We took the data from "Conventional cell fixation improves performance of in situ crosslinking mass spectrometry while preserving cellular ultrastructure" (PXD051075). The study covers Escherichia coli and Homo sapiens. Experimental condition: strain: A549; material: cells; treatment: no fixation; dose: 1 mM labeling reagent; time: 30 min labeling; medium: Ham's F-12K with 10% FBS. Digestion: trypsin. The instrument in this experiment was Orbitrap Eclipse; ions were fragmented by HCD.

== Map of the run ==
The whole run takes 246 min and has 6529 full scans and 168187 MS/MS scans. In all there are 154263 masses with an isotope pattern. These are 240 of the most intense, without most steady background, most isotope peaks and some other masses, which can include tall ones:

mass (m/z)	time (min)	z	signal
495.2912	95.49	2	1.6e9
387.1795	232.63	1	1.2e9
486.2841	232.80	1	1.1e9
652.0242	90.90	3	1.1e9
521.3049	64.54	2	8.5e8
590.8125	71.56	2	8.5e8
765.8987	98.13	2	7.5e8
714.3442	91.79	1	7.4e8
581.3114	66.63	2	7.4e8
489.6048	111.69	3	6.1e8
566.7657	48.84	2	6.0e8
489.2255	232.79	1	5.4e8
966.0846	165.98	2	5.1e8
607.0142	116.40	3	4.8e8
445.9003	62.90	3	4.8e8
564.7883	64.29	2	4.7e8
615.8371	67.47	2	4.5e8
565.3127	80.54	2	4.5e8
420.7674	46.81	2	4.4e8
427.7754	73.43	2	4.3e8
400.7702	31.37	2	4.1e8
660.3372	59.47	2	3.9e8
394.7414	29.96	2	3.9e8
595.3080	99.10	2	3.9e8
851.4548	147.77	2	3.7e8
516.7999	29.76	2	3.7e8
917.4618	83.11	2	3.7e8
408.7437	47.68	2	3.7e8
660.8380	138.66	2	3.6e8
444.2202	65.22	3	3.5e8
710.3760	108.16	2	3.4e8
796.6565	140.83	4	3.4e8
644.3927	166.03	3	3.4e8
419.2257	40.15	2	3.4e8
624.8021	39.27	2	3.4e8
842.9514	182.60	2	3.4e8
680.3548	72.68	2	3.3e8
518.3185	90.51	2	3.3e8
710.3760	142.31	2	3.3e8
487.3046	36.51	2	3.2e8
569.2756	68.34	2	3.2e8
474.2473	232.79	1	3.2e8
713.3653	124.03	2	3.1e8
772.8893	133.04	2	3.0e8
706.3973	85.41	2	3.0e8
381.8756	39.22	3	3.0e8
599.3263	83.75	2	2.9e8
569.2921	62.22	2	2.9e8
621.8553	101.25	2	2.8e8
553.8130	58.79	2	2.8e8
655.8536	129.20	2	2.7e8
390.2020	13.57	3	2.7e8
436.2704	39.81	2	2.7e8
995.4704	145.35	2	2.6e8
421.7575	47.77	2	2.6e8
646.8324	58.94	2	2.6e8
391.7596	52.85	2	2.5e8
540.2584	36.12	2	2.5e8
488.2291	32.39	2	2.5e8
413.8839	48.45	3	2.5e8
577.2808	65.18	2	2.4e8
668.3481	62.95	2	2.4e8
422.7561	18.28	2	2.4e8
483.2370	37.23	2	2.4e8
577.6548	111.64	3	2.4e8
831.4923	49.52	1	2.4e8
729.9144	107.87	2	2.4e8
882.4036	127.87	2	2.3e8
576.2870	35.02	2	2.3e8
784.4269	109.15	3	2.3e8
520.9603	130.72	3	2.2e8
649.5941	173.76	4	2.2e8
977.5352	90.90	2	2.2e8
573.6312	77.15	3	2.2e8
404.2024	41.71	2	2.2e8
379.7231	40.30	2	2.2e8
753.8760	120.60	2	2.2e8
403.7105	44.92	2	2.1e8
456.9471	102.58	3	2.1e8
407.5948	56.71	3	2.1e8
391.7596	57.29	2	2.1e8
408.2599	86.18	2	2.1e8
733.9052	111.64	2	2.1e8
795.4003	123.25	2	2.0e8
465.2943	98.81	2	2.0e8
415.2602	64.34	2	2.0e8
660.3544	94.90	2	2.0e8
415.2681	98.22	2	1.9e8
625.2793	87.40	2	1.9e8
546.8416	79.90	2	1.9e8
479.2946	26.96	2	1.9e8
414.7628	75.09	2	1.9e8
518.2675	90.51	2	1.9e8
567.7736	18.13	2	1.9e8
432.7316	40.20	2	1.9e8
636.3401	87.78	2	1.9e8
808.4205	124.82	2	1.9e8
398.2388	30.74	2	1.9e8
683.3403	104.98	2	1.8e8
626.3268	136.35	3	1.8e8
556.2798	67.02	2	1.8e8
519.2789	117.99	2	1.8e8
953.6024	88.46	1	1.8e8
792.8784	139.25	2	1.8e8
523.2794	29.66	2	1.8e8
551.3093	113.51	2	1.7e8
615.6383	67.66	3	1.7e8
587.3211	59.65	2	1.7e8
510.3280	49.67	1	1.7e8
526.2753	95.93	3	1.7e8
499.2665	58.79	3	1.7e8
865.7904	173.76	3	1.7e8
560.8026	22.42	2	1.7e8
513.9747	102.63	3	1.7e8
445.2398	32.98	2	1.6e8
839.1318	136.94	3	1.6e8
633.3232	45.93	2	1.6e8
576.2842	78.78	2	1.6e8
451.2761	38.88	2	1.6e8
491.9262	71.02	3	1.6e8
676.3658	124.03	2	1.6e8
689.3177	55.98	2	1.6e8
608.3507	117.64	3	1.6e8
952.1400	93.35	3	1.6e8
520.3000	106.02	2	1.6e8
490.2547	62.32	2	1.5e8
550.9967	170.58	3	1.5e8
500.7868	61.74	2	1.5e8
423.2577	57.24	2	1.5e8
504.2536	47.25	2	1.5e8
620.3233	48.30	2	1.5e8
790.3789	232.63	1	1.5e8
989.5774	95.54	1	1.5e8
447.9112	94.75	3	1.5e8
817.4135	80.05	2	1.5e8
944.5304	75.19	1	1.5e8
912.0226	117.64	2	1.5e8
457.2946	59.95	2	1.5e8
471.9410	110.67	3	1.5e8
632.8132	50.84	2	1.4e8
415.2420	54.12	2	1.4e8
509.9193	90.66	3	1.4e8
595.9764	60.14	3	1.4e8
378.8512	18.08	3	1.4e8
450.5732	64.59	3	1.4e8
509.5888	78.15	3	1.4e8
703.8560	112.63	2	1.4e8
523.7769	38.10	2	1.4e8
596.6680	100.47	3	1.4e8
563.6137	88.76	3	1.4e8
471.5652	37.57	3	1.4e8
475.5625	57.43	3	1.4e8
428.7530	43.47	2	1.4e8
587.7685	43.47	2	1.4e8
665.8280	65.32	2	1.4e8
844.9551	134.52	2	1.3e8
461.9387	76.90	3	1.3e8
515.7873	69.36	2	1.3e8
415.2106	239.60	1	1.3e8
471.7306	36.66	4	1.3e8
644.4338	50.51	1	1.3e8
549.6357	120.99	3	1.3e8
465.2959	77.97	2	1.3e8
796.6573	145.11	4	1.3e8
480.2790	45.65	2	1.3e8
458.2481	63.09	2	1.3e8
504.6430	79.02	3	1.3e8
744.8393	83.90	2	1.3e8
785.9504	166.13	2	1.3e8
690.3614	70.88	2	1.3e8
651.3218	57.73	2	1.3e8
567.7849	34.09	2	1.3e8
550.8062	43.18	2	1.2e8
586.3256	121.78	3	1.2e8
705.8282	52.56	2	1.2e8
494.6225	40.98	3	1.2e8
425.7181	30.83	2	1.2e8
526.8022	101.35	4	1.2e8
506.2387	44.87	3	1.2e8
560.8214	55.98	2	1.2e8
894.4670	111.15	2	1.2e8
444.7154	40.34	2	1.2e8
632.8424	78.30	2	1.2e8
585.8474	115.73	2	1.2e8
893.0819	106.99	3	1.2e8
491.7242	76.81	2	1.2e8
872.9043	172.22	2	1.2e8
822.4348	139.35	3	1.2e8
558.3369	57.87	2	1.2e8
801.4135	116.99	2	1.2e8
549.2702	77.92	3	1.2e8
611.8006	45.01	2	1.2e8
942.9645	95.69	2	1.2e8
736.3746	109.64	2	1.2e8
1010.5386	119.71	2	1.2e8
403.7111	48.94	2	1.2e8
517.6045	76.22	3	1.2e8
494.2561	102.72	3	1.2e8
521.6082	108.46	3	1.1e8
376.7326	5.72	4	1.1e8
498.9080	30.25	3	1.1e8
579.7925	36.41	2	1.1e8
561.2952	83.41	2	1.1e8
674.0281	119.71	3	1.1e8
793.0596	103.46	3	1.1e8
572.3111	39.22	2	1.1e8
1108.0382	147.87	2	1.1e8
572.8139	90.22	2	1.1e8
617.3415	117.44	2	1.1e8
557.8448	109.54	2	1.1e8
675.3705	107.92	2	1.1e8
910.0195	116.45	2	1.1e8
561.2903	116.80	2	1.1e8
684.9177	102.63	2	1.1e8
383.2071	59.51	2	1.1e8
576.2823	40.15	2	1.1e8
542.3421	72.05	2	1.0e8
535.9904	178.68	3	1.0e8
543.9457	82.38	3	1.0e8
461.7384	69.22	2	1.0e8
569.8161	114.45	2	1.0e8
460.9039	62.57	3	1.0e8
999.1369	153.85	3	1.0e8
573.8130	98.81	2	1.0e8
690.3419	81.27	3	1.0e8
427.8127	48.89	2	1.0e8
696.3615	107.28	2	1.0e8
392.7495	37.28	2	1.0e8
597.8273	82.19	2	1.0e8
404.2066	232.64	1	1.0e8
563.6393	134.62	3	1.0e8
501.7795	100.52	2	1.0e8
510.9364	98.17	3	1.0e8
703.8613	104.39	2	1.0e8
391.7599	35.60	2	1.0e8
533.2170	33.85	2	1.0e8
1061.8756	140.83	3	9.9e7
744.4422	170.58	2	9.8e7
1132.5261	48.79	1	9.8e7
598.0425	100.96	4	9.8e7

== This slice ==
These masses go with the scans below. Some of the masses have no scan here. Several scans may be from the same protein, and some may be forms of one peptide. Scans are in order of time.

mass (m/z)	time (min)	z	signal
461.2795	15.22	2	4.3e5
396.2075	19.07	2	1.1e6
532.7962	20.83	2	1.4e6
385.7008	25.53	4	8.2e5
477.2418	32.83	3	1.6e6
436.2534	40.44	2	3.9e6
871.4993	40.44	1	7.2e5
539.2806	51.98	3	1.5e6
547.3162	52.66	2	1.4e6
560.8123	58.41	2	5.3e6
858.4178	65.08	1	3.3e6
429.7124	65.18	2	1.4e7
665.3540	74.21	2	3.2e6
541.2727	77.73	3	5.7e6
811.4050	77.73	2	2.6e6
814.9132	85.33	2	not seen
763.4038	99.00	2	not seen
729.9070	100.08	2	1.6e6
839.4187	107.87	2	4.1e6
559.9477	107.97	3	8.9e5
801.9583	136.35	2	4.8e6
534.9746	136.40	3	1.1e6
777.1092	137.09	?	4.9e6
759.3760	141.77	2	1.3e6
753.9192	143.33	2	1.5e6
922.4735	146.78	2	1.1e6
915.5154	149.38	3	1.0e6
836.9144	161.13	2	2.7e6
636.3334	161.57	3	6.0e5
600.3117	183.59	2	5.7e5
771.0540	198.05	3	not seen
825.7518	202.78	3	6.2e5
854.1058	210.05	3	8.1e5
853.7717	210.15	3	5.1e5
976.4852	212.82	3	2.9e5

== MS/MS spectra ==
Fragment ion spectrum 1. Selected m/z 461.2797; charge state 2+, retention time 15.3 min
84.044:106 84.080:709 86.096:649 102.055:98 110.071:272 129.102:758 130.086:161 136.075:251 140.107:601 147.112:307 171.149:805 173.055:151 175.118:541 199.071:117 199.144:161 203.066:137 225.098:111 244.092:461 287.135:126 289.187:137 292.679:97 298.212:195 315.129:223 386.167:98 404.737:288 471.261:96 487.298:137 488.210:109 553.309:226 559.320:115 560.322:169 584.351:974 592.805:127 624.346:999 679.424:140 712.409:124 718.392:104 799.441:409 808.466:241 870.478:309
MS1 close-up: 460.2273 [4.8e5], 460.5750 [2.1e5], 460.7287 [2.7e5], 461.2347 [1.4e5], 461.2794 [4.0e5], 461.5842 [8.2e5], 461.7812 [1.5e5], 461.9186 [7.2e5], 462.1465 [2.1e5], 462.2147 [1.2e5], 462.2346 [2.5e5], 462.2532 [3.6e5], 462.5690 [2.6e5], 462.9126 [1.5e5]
Suggested sequence: LK(+56.03)ASYKR
Match probability: 0.90
Ions assigned:
m/z 84.08: K-NH3 immonium
m/z 86.10: L/I immonium
m/z 136.08: Y immonium
m/z 175.12: y1
m/z 298.21: b2
m/z 404.74: y6 2+
m/z 553.31: y4
m/z 624.35: y5
m/z 808.47: y6

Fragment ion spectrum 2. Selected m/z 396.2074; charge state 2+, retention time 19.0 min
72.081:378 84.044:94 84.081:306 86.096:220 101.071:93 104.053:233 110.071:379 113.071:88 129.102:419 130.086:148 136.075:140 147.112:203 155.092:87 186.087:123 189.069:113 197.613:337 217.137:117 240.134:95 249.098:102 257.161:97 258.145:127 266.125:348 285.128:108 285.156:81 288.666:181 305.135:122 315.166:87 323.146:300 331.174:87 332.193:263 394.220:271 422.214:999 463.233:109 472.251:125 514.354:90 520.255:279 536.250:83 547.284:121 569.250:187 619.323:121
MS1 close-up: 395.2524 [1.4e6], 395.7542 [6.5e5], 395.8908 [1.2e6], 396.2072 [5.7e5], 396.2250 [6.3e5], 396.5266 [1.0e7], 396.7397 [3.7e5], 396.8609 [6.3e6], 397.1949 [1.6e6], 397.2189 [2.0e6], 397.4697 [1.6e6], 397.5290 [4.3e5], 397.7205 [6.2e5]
Suggested sequence: KGEAMQK
Match probability: 0.80
Ions assigned:
m/z 84.04: E-H2O immonium
m/z 84.08: K-NH3 immonium
m/z 101.07: Q immonium
m/z 104.05: M immonium
m/z 129.10: y1-H2O
m/z 130.09: y1-NH3
m/z 147.11: y1
m/z 257.16: y2-H2O
m/z 258.15: y2-NH3
m/z 315.17: b3

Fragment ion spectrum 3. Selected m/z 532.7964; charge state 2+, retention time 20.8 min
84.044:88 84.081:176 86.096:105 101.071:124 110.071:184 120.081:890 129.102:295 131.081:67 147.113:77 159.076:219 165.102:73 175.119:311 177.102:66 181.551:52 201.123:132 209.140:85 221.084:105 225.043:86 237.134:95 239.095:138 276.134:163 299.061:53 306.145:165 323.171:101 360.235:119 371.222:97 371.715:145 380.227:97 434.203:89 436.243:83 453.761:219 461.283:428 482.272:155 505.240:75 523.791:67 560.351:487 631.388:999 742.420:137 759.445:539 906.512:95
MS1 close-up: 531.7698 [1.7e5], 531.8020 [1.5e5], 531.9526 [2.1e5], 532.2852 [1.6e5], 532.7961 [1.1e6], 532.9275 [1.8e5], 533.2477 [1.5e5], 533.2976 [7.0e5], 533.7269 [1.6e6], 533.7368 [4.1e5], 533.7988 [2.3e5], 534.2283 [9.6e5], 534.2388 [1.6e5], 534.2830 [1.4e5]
Suggested sequence: TGFQAVTGKR
Match probability: 0.99
Ions assigned:
m/z 84.04: Q-NH3 immonium
m/z 84.08: K-NH3 immonium
m/z 101.07: Q immonium
m/z 120.08: F immonium
m/z 131.08: a2
m/z 159.08: b2
m/z 175.12: y1
m/z 201.12: internal VT
m/z 276.13: internal FQ
m/z 306.15: b3
m/z 360.24: y3
m/z 371.22: y7-H2O 2+
m/z 371.72: y7-NH3 2+
m/z 380.23: y7 2+
m/z 434.20: b4
m/z 453.76: y8 2+
m/z 461.28: y4
m/z 482.27: y9 2+
m/z 505.24: b5
m/z 523.79: parent-H2O 2+
m/z 560.35: y5
m/z 631.39: y6
m/z 742.42: y7-NH3
m/z 759.45: y7
m/z 906.51: y8

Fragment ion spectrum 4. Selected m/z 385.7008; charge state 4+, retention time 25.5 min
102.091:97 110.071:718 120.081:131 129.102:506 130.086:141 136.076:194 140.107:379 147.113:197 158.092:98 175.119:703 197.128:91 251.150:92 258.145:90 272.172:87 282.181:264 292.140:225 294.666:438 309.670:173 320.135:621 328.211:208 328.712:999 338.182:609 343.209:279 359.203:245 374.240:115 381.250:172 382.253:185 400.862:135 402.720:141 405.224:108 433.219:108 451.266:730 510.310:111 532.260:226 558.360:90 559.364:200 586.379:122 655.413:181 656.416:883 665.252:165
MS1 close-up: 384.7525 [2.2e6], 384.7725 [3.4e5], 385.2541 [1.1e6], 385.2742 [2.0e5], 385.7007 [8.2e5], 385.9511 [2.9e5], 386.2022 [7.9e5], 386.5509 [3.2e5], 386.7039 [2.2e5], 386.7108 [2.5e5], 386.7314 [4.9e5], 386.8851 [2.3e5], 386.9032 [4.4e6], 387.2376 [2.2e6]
Suggested sequence: no reliable match

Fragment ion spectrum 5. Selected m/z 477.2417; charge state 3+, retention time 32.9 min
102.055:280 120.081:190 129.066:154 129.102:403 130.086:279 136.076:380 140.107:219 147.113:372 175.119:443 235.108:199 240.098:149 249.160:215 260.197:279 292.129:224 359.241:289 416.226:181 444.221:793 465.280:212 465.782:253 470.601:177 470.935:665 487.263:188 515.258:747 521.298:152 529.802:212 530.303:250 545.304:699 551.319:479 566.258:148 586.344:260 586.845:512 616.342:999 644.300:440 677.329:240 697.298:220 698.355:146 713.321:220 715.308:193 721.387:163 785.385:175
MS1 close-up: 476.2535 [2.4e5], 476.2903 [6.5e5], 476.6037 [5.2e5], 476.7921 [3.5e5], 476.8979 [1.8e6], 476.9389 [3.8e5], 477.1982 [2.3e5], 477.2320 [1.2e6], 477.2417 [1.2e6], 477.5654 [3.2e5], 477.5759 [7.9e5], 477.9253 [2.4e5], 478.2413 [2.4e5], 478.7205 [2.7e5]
Suggested sequence: EKNPDMVAGEK(+56.03)R
Match probability: 0.40
Ions assigned:
m/z 102.06: a1
m/z 175.12: y1
m/z 359.24: y2
m/z 545.30: y4
m/z 566.26: b5-H2O
m/z 616.34: y5
m/z 697.30: b6-H2O
m/z 715.31: b6

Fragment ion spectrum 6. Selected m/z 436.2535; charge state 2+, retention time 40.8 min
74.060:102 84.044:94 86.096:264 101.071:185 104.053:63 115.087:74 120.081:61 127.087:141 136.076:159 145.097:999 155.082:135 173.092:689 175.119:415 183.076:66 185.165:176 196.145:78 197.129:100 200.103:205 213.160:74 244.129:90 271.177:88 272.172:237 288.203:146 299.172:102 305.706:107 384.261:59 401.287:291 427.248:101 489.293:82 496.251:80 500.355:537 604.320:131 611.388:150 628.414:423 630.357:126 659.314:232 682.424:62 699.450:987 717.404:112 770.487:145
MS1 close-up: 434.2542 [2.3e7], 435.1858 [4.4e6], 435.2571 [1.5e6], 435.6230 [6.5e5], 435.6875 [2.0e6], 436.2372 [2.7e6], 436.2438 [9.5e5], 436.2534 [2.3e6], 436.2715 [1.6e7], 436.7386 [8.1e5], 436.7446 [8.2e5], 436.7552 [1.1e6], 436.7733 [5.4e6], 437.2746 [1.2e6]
Suggested sequence: QIENVLR
Match probability: 0.90
Ions assigned:
m/z 84.04: E-H2O immonium
m/z 86.10: L/I immonium
m/z 101.07: a1
m/z 175.12: y1
m/z 271.18: y2-NH3
m/z 288.20: y2
m/z 427.25: parent-H2O 2+
m/z 630.36: y5

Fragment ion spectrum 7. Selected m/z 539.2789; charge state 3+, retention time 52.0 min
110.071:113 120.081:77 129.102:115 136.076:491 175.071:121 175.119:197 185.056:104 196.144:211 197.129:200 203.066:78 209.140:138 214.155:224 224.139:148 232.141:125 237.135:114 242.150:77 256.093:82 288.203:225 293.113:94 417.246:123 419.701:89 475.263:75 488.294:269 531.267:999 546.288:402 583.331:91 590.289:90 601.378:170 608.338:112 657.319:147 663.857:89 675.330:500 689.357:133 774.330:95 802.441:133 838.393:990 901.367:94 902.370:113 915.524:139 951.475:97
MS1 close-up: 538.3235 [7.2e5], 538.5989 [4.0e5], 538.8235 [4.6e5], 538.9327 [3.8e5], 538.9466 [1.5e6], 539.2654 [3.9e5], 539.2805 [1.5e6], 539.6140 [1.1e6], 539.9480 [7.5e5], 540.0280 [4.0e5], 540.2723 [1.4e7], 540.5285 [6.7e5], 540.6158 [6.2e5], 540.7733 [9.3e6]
Suggested sequence: DPTSLEEEIK(+56.03)EIR picked at isotope +1
Match probability: 0.40
Ions assigned:
m/z 175.12: y1
m/z 288.20: y2
m/z 417.25: y3

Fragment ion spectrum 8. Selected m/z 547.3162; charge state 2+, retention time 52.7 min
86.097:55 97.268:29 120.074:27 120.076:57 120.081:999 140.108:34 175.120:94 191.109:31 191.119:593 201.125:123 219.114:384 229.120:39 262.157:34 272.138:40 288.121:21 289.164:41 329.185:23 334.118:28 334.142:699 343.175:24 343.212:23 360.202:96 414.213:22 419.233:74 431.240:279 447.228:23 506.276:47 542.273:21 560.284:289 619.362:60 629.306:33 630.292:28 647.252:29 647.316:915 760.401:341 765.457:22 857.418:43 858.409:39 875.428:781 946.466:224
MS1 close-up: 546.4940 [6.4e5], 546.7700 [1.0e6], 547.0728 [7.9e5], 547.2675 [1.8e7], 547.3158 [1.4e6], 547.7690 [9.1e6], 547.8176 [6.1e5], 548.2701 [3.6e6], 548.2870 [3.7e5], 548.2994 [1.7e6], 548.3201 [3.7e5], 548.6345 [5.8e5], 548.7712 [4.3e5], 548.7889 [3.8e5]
Suggested sequence: not identified

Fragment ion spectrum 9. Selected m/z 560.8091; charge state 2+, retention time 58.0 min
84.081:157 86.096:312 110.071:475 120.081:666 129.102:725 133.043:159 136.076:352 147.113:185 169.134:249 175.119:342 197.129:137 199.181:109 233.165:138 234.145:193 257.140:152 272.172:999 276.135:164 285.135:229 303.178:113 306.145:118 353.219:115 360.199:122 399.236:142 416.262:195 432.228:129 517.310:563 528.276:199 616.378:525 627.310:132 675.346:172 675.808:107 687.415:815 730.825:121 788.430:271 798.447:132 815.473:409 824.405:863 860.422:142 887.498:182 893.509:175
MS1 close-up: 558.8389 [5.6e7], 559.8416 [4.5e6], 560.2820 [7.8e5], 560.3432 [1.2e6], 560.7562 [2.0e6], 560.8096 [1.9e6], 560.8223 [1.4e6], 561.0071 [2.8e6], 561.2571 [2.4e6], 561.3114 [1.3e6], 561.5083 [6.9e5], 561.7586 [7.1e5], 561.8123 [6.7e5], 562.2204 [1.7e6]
Relative to scan 3, this peptide measures about 56.03 Da heavier. Recurring here: scan 3's b3 and y1. Moved by the same mass: that scan's y3 to 416.26, y4 to 517.31, y5 to 616.38, y6 to 687.42, y7 to 815.47.
Suggested sequence: TGFQAVTGK(+56.03)R
Match probability: 0.90
Ions assigned:
m/z 120.08: F immonium
m/z 175.12: y1
m/z 306.15: b3
m/z 399.24: y3-NH3
m/z 416.26: y3
m/z 517.31: y4
m/z 616.38: y5
m/z 687.42: y6
m/z 798.45: y7-NH3
m/z 815.47: y7

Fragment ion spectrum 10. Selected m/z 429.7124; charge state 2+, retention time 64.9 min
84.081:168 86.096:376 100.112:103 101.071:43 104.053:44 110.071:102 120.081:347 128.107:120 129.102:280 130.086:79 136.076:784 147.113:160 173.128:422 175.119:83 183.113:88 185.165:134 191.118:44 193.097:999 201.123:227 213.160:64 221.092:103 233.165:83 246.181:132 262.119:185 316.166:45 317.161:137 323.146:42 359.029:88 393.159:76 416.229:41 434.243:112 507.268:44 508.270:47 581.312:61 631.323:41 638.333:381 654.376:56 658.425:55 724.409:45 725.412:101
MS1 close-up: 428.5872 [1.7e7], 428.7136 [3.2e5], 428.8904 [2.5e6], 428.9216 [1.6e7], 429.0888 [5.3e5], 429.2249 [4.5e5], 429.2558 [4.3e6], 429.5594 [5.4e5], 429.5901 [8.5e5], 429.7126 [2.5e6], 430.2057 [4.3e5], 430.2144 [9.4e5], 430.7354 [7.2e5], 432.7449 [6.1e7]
Suggested sequence: GYGFGMVK
Match probability: 0.99
Ions assigned:
m/z 84.08: K-NH3 immonium
m/z 104.05: M immonium
m/z 120.08: F immonium
m/z 129.10: y1-H2O
m/z 130.09: y1-NH3
m/z 136.08: Y immonium
m/z 147.11: y1
m/z 193.10: a2
m/z 221.09: b2
m/z 246.18: y2
m/z 262.12: internal GFG
m/z 393.16: internal GFGM
m/z 434.24: y4
m/z 581.31: y5
m/z 638.33: y6

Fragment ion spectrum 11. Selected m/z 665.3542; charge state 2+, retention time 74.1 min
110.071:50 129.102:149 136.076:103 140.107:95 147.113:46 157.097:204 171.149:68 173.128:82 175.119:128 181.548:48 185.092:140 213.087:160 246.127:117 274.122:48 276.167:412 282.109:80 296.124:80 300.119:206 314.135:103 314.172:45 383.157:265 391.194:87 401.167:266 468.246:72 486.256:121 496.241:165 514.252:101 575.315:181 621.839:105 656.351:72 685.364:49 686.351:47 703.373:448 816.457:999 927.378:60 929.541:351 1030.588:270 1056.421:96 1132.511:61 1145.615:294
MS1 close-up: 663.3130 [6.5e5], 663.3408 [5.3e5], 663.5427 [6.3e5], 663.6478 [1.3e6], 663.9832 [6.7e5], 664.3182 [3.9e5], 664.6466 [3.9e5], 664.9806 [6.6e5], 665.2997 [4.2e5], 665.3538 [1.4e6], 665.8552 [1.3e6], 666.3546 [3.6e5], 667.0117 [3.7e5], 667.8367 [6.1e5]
Suggested sequence: SPDTILQK(+56.03)DTR
Match probability: 0.90
Ions assigned:
m/z 157.10: a2
m/z 175.12: y1
m/z 185.09: b2
m/z 213.09: internal PD
m/z 276.17: y2
m/z 282.11: b3-H2O
m/z 296.12: internal PDT-H2O
m/z 300.12: b3
m/z 314.14: internal PDT
m/z 383.16: b4-H2O
m/z 391.19: y3
m/z 401.17: b4
m/z 486.26: a5
m/z 496.24: b5-H2O
m/z 514.25: b5
m/z 575.32: y4
m/z 621.84: y10 2+
m/z 656.35: parent-H2O 2+
m/z 685.36: y5-H2O
m/z 686.35: y5-NH3
m/z 703.37: y5
m/z 816.46: y6
m/z 929.54: y7
m/z 1030.59: y8
m/z 1145.62: y9

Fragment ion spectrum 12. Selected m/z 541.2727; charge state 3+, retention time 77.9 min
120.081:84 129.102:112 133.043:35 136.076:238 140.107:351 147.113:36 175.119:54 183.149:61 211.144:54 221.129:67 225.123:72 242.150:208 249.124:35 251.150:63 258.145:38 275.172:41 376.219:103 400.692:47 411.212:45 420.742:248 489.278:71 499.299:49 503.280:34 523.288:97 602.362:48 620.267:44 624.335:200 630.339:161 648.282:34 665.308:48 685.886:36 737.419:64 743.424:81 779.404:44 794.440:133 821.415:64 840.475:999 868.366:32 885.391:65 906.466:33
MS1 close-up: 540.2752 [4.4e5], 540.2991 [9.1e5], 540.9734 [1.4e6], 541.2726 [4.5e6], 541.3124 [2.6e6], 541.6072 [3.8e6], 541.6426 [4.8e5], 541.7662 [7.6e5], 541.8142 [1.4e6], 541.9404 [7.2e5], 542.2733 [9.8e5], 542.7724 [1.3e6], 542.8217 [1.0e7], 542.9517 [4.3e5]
Suggested sequence: YKVC(+57.02)NYGLTFTQK
Match probability: 0.99
Ions assigned:
m/z 120.08: F immonium
m/z 129.10: y1-H2O
m/z 133.04: C(cam) immonium
m/z 136.08: Y immonium
m/z 147.11: y1
m/z 258.15: y2-NH3
m/z 275.17: y2
m/z 376.22: y3
m/z 523.29: y4
m/z 624.34: y5
m/z 648.28: b5-NH3
m/z 665.31: b5
m/z 737.42: y6
m/z 794.44: y7
m/z 868.37: b7-NH3
m/z 885.39: b7

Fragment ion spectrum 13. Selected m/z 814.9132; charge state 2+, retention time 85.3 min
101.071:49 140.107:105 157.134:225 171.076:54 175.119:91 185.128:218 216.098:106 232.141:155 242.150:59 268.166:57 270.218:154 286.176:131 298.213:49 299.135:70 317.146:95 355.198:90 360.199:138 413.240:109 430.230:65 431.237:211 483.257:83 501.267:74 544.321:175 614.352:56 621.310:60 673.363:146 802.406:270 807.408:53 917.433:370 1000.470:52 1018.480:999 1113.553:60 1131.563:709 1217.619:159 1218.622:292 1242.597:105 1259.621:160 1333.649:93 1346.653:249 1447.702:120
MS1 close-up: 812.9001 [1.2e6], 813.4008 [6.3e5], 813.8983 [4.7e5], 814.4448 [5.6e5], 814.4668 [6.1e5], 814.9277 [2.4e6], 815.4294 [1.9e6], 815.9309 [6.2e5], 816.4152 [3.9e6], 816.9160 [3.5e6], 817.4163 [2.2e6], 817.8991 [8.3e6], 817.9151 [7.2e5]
Suggested sequence: K(+56.03)GAFSREAFFGGNGK
Match probability: 0.20
Other possibilities: KGAFSREAFFGGNGK(+56.03) (prob. 0.05)
Ions assigned under the best match:
m/z 157.13: a1
m/z 242.15: b2

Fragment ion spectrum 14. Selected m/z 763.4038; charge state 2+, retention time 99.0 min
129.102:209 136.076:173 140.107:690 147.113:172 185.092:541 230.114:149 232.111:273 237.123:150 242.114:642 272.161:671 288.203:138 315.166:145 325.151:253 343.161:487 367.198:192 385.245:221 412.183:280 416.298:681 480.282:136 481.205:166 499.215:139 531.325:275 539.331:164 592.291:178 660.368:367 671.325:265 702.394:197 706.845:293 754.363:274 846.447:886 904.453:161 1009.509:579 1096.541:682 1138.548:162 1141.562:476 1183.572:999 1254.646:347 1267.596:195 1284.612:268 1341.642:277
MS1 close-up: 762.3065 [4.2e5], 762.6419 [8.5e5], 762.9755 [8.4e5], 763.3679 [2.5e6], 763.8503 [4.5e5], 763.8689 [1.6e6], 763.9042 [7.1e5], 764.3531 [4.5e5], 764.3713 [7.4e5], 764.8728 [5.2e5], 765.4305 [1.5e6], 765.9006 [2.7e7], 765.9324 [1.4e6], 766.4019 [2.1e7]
Suggested sequence: SK(+56.03)LSQNNFALGYK
Match probability: 0.40
Ions assigned:
m/z 129.10: y1-H2O
m/z 136.08: Y immonium
m/z 147.11: y1
m/z 272.16: b2
m/z 367.20: y3
m/z 385.25: b3
m/z 480.28: y4
m/z 1141.56: y10
m/z 1254.65: y11

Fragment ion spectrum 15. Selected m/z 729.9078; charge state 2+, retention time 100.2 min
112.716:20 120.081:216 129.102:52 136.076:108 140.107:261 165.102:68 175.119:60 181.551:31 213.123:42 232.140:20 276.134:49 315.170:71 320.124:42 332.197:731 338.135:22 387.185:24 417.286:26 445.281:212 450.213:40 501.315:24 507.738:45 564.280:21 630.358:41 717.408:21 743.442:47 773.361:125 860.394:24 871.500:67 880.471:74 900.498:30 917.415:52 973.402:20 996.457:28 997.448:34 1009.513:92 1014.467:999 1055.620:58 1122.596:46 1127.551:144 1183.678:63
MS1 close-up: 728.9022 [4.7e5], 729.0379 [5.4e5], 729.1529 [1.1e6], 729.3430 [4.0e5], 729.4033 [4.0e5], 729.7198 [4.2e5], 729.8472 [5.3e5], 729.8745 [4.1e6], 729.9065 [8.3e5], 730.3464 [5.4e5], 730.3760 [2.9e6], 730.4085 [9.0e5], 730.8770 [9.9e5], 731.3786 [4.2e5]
Suggested sequence: FQQK(+56.03)QIENVLR
Match probability: 0.75
Ions assigned:
m/z 120.08: F immonium
m/z 175.12: y1
m/z 276.13: b2
m/z 501.32: y4
m/z 630.36: y5
m/z 743.44: y6
m/z 871.50: y7
m/z 1055.62: y8
m/z 1183.68: y9

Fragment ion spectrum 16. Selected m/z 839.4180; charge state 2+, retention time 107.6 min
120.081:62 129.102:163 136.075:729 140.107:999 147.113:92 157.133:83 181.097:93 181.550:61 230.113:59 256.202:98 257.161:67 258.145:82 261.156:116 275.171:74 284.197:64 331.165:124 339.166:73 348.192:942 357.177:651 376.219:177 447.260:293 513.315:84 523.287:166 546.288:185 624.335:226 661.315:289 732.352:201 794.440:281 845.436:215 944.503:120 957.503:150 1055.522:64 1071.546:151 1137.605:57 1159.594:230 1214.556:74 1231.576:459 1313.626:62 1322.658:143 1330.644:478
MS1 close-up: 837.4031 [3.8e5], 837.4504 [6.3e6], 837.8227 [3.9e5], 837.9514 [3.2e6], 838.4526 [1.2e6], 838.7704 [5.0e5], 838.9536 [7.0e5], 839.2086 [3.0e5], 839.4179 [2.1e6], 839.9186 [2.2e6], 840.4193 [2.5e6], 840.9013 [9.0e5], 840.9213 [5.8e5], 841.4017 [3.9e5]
Against scan 12, this peptide measures about 56.03 Da heavier. The peaks in common include that scan's y1, y2, y3, y4, y5 and y7.
Suggested sequence: YK(+56.03)VC(+57.02)NYGLTFTQK
Match probability: 0.90
Ions assigned:
m/z 120.08: F immonium
m/z 129.10: y1-H2O
m/z 136.08: Y immonium
m/z 147.11: y1
m/z 230.11: internal TQ
m/z 256.20: internal K(+56.03)V-CO
m/z 257.16: y2-H2O
m/z 258.15: y2-NH3
m/z 275.17: y2
m/z 284.20: internal K(+56.03)V
m/z 331.17: b2-NH3
m/z 348.19: b2
m/z 376.22: y3
m/z 447.26: b3
m/z 523.29: y4
m/z 624.34: y5
m/z 794.44: y7
m/z 957.50: y8
m/z 1071.55: y9
m/z 1214.56: y10-NH3
m/z 1231.58: y10
m/z 1313.63: y11-NH3
m/z 1330.64: y11

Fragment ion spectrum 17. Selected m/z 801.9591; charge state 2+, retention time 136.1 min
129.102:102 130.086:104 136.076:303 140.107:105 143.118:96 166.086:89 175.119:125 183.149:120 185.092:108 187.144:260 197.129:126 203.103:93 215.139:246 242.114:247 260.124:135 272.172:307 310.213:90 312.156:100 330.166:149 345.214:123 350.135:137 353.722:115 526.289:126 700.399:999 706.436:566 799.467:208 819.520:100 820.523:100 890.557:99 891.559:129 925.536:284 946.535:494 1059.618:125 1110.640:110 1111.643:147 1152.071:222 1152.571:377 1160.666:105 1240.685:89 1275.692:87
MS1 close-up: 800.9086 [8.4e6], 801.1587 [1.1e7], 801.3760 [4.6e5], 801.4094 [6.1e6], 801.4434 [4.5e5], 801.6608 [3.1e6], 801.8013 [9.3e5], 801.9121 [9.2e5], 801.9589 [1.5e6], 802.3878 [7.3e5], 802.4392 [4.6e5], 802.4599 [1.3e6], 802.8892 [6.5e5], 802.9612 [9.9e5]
Suggested sequence: LTLDTIFVPNTGK(+56.03)K
Match probability: 0.85
Ions assigned:
m/z 129.10: y1-H2O
m/z 130.09: y1-NH3
m/z 187.14: a2
m/z 197.13: b2-H2O
m/z 215.14: b2
m/z 310.21: b3-H2O
m/z 312.16: internal TLD-H2O
m/z 330.17: internal TLD
m/z 526.29: b5-H2O
m/z 700.40: y6
m/z 799.47: y7
m/z 946.54: y8
m/z 1059.62: y9
m/z 1160.67: y10
m/z 1275.69: y11

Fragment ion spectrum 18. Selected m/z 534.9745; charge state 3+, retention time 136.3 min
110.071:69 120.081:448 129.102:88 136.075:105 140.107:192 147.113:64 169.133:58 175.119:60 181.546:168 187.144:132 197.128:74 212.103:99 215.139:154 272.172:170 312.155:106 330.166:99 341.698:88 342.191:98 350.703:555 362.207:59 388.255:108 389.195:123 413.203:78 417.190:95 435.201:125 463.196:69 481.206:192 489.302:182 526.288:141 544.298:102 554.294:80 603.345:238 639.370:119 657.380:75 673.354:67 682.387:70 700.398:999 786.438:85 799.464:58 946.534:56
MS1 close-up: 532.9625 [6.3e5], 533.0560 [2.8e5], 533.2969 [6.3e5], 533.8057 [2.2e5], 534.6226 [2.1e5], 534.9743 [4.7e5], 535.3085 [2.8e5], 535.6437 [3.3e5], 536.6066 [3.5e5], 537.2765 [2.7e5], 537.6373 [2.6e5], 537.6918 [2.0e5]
The same neutral mass as scan 17, in a different charge state and at about the same time. Recurring here: that scan's b2, y6, y7 and y8.
Suggested sequence: LTLDTIFVPNTGK(+56.03)K
Match probability: 0.90
Ions assigned:
m/z 120.08: F immonium
m/z 129.10: y1-H2O
m/z 147.11: y1
m/z 187.14: a2
m/z 197.13: b2-H2O
m/z 212.10: internal PN
m/z 215.14: b2
m/z 312.16: internal TLD-H2O
m/z 330.17: internal TLD
m/z 341.70: y6-H2O 2+
m/z 342.19: y6-NH3 2+
m/z 350.70: y6 2+
m/z 362.21: internal TIF
m/z 388.26: y3
m/z 489.30: y4
m/z 526.29: b5-H2O
m/z 544.30: b5
m/z 554.29: internal PNTGK(+56.03)
m/z 603.35: y5
m/z 639.37: b6-H2O
m/z 657.38: b6
m/z 682.39: y6-H2O
m/z 700.40: y6
m/z 786.44: b7-H2O
m/z 799.46: y7
m/z 946.53: y8

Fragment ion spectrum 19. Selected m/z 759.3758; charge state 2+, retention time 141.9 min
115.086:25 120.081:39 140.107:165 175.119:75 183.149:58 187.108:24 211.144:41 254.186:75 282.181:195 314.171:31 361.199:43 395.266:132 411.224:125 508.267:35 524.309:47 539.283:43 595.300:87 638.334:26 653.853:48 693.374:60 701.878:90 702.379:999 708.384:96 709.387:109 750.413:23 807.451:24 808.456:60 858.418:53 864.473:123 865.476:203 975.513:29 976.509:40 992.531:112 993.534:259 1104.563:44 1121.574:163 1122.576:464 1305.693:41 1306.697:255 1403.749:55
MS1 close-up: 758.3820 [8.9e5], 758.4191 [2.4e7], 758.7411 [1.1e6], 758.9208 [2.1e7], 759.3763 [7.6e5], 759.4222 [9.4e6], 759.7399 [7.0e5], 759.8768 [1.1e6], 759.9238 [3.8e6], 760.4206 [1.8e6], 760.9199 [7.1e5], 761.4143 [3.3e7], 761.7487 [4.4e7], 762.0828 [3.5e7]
Suggested sequence: DVFNK(+56.03)GYGFGMVK
Match probability: 0.35
Ions assigned:
m/z 120.08: F immonium
m/z 187.11: a2
m/z 638.33: y6
m/z 858.42: y8

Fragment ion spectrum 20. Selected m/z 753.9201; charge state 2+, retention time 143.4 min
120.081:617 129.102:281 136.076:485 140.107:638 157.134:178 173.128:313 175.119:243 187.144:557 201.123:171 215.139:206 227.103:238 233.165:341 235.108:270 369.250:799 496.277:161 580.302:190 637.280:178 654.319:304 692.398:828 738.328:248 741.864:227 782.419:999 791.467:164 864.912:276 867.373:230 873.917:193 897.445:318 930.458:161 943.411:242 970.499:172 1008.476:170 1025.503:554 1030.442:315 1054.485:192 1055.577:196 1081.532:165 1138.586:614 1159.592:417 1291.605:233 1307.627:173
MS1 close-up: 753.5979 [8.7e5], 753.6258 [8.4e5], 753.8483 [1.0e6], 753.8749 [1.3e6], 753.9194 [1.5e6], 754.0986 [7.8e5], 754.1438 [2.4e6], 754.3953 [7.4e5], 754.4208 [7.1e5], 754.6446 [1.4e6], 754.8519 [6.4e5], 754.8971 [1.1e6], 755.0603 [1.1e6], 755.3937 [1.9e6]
Suggested sequence: LAK(+56.03)LQDPFSLYR
Match probability: 0.40
Ions assigned:
m/z 120.08: F immonium
m/z 136.08: Y immonium
m/z 157.13: a2
m/z 175.12: y1
m/z 369.25: b3
m/z 782.42: y6
m/z 897.45: y7
m/z 1008.48: y8-NH3
m/z 1025.50: y8
m/z 1138.59: y9

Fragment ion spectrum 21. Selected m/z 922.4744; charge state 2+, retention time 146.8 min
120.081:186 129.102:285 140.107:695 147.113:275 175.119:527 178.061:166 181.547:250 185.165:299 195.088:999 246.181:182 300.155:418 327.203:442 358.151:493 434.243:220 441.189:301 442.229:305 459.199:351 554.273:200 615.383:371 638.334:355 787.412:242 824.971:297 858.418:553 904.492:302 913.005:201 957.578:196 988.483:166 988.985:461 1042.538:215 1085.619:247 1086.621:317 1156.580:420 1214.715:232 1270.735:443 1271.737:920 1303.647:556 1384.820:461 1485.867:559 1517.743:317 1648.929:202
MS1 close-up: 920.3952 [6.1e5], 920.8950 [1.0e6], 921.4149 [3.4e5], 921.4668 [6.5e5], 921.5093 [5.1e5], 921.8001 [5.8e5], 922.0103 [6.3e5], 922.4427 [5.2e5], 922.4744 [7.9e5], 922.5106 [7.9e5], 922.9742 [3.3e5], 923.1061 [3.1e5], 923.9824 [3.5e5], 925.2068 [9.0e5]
Compared with scan 10, the neutral mass is about 985.52 Da heavier. The peaks in common include that scan's y1, y2, y4 and y6.
Suggested sequence: AAK(+56.03)DVFNK(+56.03)GYGFGMVK
Match probability: 0.90
Ions assigned:
m/z 120.08: F immonium
m/z 129.10: y1-H2O
m/z 147.11: y1
m/z 246.18: y2
m/z 327.20: b3
m/z 434.24: y4
m/z 442.23: b4
m/z 638.33: y6
m/z 858.42: y8
m/z 1042.54: y9
m/z 1156.58: y10
m/z 1303.65: y11
m/z 1517.74: y13

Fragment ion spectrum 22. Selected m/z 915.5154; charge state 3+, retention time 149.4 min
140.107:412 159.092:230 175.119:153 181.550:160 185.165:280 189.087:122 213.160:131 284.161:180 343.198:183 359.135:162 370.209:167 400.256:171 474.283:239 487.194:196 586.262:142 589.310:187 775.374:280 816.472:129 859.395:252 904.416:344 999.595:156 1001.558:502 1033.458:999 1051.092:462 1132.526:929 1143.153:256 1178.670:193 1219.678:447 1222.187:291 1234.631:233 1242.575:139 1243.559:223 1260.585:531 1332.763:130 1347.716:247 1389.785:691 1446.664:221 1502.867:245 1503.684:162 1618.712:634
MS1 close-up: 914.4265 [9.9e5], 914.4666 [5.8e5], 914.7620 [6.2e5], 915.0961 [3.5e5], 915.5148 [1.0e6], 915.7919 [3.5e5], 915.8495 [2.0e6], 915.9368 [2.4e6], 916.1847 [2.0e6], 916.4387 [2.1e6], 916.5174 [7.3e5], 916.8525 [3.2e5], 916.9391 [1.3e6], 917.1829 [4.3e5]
Suggested sequence: TSLSAK(+56.03)VNNASLIGLGYTQTLRPGVK
Match probability: 0.40
Ions assigned:
m/z 189.09: b2
m/z 284.16: b3-H2O
m/z 343.20: internal SAK(+56.03)
m/z 400.26: y4
m/z 999.60: y9
m/z 1001.56: y19 2+
m/z 1051.09: y20 2+
m/z 1143.15: y21 2+
m/z 1178.67: y22 2+
m/z 1219.68: y11
m/z 1222.19: y23 2+
m/z 1332.76: y12
m/z 1389.79: y13
m/z 1502.87: y14

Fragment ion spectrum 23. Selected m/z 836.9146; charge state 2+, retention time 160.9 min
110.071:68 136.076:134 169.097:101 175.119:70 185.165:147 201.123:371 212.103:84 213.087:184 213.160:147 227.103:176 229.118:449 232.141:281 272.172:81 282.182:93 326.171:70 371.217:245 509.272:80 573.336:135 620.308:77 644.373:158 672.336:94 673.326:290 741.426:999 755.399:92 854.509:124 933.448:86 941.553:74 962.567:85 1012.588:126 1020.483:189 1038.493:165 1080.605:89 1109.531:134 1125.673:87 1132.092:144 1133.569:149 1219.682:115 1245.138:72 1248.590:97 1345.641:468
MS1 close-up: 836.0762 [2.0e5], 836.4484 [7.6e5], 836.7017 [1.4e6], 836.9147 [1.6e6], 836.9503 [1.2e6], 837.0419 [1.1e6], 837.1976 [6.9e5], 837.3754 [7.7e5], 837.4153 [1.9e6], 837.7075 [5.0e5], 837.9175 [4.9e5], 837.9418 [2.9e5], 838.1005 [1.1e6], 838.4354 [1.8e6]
Suggested sequence: DLVPDLSNFYAQYK
Match probability: 0.99
Ions assigned:
m/z 136.08: Y immonium
m/z 201.12: a2
m/z 229.12: b2
m/z 326.17: internal PDL
m/z 509.27: y4
m/z 672.34: y5
m/z 673.33: y11 2+
m/z 933.45: y7
m/z 1020.48: y8
m/z 1133.57: y9
m/z 1248.59: y10
m/z 1345.64: y11
Probably co-isolated: VLLSLEHGLWAPNLHFHSPNPEIPALLDGR/4 at m/z 836.45, with y1 175.12, b2 213.16, y2 232.14, y5 573.34, y6 644.37, y7 741.43, y8 854.51, b9 962.57, y10 1080.61, b11 1219.68

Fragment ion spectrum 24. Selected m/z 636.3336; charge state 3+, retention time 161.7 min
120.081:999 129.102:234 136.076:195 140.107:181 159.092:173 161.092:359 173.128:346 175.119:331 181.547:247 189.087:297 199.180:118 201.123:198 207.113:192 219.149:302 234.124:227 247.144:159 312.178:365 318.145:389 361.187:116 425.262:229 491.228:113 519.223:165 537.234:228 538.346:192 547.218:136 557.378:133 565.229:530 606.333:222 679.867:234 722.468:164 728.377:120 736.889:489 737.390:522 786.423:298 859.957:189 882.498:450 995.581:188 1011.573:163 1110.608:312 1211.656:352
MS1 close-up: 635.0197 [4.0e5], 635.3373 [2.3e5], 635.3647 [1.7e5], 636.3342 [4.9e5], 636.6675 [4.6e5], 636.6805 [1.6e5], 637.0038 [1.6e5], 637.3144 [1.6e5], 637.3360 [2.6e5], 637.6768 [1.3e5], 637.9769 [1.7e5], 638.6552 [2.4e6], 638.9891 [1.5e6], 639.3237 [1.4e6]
Suggested sequence: TSFVNFTDIC(+57.02)K(+56.03)LLHR
Match probability: 0.90
Ions assigned:
m/z 120.08: F immonium
m/z 161.09: a2
m/z 175.12: y1
m/z 189.09: b2
m/z 219.15: internal FV-CO
m/z 247.14: internal FV
m/z 312.18: y2
m/z 318.15: b3-H2O
m/z 361.19: internal FVN
m/z 425.26: y3
m/z 538.35: y4
m/z 606.33: y9 2+
m/z 679.87: y10 2+
m/z 722.47: y5
m/z 728.38: y11-NH3 2+
m/z 736.89: y11 2+
m/z 737.39: y11 2+ 13C
m/z 786.42: y12 2+
m/z 859.96: y13 2+
m/z 882.50: y6
m/z 995.58: y7
m/z 1110.61: y8
m/z 1211.66: y9

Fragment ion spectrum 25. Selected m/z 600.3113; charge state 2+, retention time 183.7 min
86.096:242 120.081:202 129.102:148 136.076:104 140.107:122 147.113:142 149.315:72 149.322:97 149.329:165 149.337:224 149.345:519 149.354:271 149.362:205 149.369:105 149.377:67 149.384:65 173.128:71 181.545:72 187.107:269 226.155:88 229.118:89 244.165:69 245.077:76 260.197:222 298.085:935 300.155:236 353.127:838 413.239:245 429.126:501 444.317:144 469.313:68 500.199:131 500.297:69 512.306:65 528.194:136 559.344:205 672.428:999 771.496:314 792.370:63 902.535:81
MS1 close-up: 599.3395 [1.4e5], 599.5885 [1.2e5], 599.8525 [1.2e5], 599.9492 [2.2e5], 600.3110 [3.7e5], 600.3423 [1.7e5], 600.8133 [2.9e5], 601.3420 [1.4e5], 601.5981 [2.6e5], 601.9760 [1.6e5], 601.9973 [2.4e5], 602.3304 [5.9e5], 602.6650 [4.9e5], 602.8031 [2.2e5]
Suggested sequence: C(+39.99)GPMVLDALIK
Match probability: 0.75
Ions assigned:
m/z 86.10: L/I immonium
m/z 129.10: y1-H2O
m/z 147.11: y1
m/z 229.12: internal LD
m/z 260.20: y2
m/z 298.09: b3
m/z 300.16: internal LDA
m/z 413.24: internal LDAL
m/z 429.13: b4
m/z 444.32: y4
m/z 500.20: a5
m/z 500.30: y9 2+
m/z 528.19: b5
m/z 559.34: y5
m/z 672.43: y6
m/z 771.50: y7
m/z 902.54: y8

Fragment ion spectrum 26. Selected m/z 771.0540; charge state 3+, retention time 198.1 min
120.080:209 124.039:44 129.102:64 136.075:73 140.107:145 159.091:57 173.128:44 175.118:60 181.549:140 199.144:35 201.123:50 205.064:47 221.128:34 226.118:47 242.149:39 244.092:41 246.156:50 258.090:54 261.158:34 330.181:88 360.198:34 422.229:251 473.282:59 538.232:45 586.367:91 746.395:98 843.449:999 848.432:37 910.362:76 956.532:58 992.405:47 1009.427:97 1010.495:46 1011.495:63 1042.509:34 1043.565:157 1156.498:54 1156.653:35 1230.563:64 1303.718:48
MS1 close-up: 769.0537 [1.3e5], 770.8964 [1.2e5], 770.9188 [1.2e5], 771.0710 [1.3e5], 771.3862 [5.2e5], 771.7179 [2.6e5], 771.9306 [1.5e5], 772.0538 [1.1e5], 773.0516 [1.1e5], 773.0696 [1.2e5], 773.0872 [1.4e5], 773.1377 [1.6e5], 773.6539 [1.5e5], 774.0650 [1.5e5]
Suggested sequence: TFGK(+56.03)QQWQQLYDTLNAWK
Match probability: 0.35
Ions assigned:
m/z 120.08: F immonium
m/z 129.10: y1-H2O
m/z 136.08: Y immonium
m/z 159.09: W immonium
m/z 221.13: a2
m/z 746.40: b6
m/z 1010.50: y8
m/z 1042.51: b8-H2O

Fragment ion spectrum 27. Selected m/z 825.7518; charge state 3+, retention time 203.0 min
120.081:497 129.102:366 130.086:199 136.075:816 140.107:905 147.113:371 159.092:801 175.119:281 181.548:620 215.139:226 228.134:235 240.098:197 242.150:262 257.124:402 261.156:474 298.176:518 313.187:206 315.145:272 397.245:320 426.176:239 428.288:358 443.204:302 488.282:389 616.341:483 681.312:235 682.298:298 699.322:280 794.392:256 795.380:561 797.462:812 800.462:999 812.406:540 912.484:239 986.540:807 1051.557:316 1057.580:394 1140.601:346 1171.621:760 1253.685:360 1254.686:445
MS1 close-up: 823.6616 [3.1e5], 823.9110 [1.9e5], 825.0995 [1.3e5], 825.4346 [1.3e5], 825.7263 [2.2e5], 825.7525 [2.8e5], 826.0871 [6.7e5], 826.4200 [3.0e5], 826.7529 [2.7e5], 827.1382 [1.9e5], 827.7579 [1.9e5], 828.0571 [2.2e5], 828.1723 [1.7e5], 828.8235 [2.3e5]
Suggested sequence: QQWQQLYDTLNAWK(+56.03)QNLNK
Match probability: 0.90
Ions assigned:
m/z 129.10: y1-H2O
m/z 130.09: y1-NH3
m/z 136.08: Y immonium
m/z 147.11: y1
m/z 159.09: W immonium
m/z 215.14: internal TL
m/z 228.13: internal LN
m/z 240.10: b2-NH3
m/z 242.15: internal QL
m/z 257.12: b2
m/z 261.16: y2
m/z 313.19: internal K(+56.03)Q
m/z 315.15: internal QW
m/z 426.18: b3-NH3
m/z 443.20: b3
m/z 488.28: y4
m/z 616.34: y5
m/z 681.31: b5-H2O
m/z 682.30: b5-NH3
m/z 699.32: b5
m/z 794.39: b6-H2O
m/z 795.38: b6-NH3
m/z 800.46: y6
m/z 812.41: b6
m/z 986.54: y7
m/z 1057.58: y8
m/z 1171.62: y9

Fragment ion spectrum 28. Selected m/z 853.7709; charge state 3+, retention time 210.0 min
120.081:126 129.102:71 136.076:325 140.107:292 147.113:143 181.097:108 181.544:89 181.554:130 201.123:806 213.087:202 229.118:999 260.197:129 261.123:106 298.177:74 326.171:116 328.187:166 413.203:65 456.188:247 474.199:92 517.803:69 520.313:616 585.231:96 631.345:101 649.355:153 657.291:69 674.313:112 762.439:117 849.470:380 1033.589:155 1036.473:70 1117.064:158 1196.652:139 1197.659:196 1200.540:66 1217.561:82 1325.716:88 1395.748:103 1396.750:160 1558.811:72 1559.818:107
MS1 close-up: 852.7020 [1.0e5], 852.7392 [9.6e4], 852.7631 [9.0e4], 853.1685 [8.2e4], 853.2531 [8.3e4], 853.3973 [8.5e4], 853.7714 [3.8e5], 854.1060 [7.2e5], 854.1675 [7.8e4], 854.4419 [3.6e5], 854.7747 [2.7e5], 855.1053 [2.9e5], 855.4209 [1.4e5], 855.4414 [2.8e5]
Against scan 23, the neutral mass is about 886.48 Da heavier. Shared peaks include that scan's b2. Shifted by that mass: scan 23's y4 to 1395.75 (y11 here), y5 to 1558.81 (y12 here).
Suggested sequence: DLVPDLSNFYAQYK(+56.03)SIEPYLK
Match probability: 0.90
Ions assigned:
m/z 120.08: F immonium
m/z 129.10: y1-H2O
m/z 136.08: Y immonium
m/z 147.11: y1
m/z 201.12: a2
m/z 213.09: internal PD
m/z 229.12: b2
m/z 260.20: y2
m/z 261.12: internal PY
m/z 326.17: internal PDL
m/z 328.19: b3
m/z 413.20: internal PDLS
m/z 520.31: y4
m/z 631.35: y5-H2O
m/z 649.36: y5
m/z 674.31: internal PDLSNF
m/z 762.44: y6
m/z 849.47: y7
m/z 1033.59: y8
m/z 1196.65: y9
m/z 1197.66: y9 13C
m/z 1395.75: y11
m/z 1396.75: y11 13C
m/z 1558.81: y12
m/z 1559.82: y12 13C

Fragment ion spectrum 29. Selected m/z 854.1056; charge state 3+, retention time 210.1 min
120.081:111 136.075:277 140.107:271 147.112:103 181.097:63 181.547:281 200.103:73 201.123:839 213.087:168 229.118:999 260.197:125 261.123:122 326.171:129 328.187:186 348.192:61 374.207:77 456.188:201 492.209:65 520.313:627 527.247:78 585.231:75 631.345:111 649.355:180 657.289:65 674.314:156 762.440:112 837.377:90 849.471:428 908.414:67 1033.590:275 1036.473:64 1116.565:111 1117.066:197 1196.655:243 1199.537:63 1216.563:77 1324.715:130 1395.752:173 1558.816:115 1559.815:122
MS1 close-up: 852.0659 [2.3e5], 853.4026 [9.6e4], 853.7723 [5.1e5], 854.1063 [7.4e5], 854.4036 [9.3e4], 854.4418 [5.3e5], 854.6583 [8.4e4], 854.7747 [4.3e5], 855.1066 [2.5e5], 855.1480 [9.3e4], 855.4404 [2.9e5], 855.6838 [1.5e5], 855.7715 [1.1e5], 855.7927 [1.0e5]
Suggested sequence: DLVPDLSNFYAQYK(+56.03)SIEPYLK picked at isotope +1
Match probability: 0.90
Ions assigned:
m/z 120.08: F immonium
m/z 136.08: Y immonium
m/z 147.11: y1
m/z 200.10: internal AQ
m/z 201.12: a2
m/z 213.09: internal PD
m/z 229.12: b2
m/z 260.20: y2
m/z 261.12: internal PY
m/z 326.17: internal PDL
m/z 328.19: b3
m/z 348.19: internal YK(+56.03)
m/z 374.21: internal PYL
m/z 520.31: y4
m/z 527.25: internal PDLSN
m/z 631.35: y5-H2O
m/z 649.36: y5
m/z 674.31: internal PDLSNF
m/z 762.44: y6
m/z 849.47: y7
m/z 1033.59: y8
m/z 1116.57: y18 2+
m/z 1117.07: y18 2+ 13C
m/z 1196.66: y9
m/z 1324.72: y10
m/z 1395.75: y11
m/z 1558.82: y12
m/z 1559.82: y12 13C

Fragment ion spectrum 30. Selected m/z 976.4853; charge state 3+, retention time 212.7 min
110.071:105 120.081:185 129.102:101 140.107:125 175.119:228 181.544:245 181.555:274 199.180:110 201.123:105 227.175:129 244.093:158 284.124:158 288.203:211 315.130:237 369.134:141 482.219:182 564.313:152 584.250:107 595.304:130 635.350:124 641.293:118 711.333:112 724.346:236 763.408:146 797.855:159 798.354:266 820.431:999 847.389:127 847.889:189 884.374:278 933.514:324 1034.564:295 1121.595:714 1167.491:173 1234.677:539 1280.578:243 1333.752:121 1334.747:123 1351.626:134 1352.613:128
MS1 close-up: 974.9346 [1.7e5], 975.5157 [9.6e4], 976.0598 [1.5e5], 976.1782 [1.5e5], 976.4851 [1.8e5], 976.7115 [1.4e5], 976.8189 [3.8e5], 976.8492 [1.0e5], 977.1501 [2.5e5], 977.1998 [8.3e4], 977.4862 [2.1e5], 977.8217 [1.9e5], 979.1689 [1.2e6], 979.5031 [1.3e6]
Suggested sequence: AC(+57.02)HILEC(+57.02)PEGLAQDVISTIGQAFELR
Match probability: 0.99
Ions assigned:
m/z 110.07: H immonium
m/z 120.08: F immonium
m/z 175.12: y1
m/z 199.18: internal IL-CO
m/z 201.12: internal IS
m/z 227.18: internal IL
m/z 244.09: internal QD
m/z 284.12: internal PEG
m/z 288.20: y2
m/z 315.13: internal AQD
m/z 369.13: b3
m/z 482.22: b4
m/z 564.31: y4
m/z 584.25: b10 2+
m/z 595.30: b5
m/z 635.35: y5
m/z 724.35: b6
m/z 763.41: y6
m/z 797.86: b14 2+
m/z 798.35: b14 2+ 13C
m/z 820.43: y7
m/z 847.39: b15 2+
m/z 847.89: b15 2+ 13C
m/z 884.37: b7
m/z 933.51: y8
m/z 1034.56: y9
m/z 1121.60: y10
m/z 1167.49: b10
m/z 1234.68: y11
m/z 1280.58: b11
m/z 1333.75: y12
m/z 1334.75: y12 13C
m/z 1351.63: b12

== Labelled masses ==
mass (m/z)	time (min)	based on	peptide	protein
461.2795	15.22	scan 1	LK(+56.03)ASYKR	VDAC3
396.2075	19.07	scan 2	KGEAMQK (uncertain)	SMCHD1, if the peptide is right
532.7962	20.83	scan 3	TGFQAVTGKR	EIF2S2
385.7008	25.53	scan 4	no label	-
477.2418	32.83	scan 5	EKNPDMVAGEK(+56.03)R (only a guess)	EIF2S2, if the peptide is right
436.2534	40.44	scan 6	QIENVLR	EIF2S2
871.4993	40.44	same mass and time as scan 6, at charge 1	QIENVLR	EIF2S2
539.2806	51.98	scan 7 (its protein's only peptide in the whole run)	DPTSLEEEIK(+56.03)EIR picked at isotope +1 (only a guess)	GPAT4, if the peptide is right (rests on one peptide)
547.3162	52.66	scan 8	no label	-
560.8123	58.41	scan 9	TGFQAVTGK(+56.03)R	EIF2S2
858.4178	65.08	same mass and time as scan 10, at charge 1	GYGFGMVK	VDAC3
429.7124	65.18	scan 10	GYGFGMVK	VDAC3
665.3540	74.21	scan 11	SPDTILQK(+56.03)DTR	EIF2S2
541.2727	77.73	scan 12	YKVC(+57.02)NYGLTFTQK	VDAC3
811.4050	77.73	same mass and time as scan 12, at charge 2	YKVC(+57.02)NYGLTFTQK	VDAC3
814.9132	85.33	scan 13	K(+56.03)GAFSREAFFGGNGK (only a guess)	ZC3H7A, if the peptide is right
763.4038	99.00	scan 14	SK(+56.03)LSQNNFALGYK (only a guess)	VDAC3, if the peptide is right
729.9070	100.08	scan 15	FQQK(+56.03)QIENVLR (uncertain)	EIF2S2, if the peptide is right
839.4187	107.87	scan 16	YK(+56.03)VC(+57.02)NYGLTFTQK	VDAC3
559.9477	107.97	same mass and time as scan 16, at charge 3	YK(+56.03)VC(+57.02)NYGLTFTQK	VDAC3
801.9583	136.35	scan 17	LTLDTIFVPNTGK(+56.03)K	VDAC3
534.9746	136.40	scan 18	LTLDTIFVPNTGK(+56.03)K	VDAC3
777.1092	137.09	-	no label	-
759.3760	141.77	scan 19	DVFNK(+56.03)GYGFGMVK (only a guess)	VDAC3, if the peptide is right
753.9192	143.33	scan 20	LAK(+56.03)LQDPFSLYR (only a guess)	SDHB, if the peptide is right
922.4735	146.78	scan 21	AAK(+56.03)DVFNK(+56.03)GYGFGMVK	VDAC3
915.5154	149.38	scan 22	TSLSAK(+56.03)VNNASLIGLGYTQTLRPGVK (only a guess)	VDAC3, if the peptide is right
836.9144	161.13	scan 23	DLVPDLSNFYAQYK	SDHB
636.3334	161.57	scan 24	TSFVNFTDIC(+57.02)K(+56.03)LLHR	EIF2S2
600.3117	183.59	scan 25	C(+39.99)GPMVLDALIK (uncertain)	SDHB, if the peptide is right
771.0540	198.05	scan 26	TFGK(+56.03)QQWQQLYDTLNAWK (only a guess)	EIF3M, if the peptide is right
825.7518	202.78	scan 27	QQWQQLYDTLNAWK(+56.03)QNLNK	EIF3M
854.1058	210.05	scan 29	DLVPDLSNFYAQYK(+56.03)SIEPYLK picked at isotope +1	SDHB
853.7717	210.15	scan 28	DLVPDLSNFYAQYK(+56.03)SIEPYLK	SDHB
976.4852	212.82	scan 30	AC(+57.02)HILEC(+57.02)PEGLAQDVISTIGQAFELR	SHC1

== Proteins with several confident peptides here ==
- Scans 1, 10, 12, 16, 17, 18 and 21: 5 peptides of Non-selective voltage-gated ion channel VDAC3 (VDAC3, Q9Y277). These scans cover residues 13-28, 62-74, 97-110 and 114-120 of its 283 residues. Scans 14, 19 and 22 may belong here too.
- Scans 3, 6, 9, 11 and 24: 4 peptides of Eukaryotic translation initiation factor 2 subunit 2 (EIF2S2, P20042). These scans cover residues 217-231, 266-272, 286-296 and 316-325 of its 333 residues. Scans 5 and 15 may belong here too.
- Scans 23, 28 and 29: 2 peptides of Succinate dehydrogenase [ubiquinone] iron-sulfur subunit, mitochondrial (SDHB, P21912). These scans cover residues 138-158 of its 280 residues. Scans 20 and 25 may belong here too.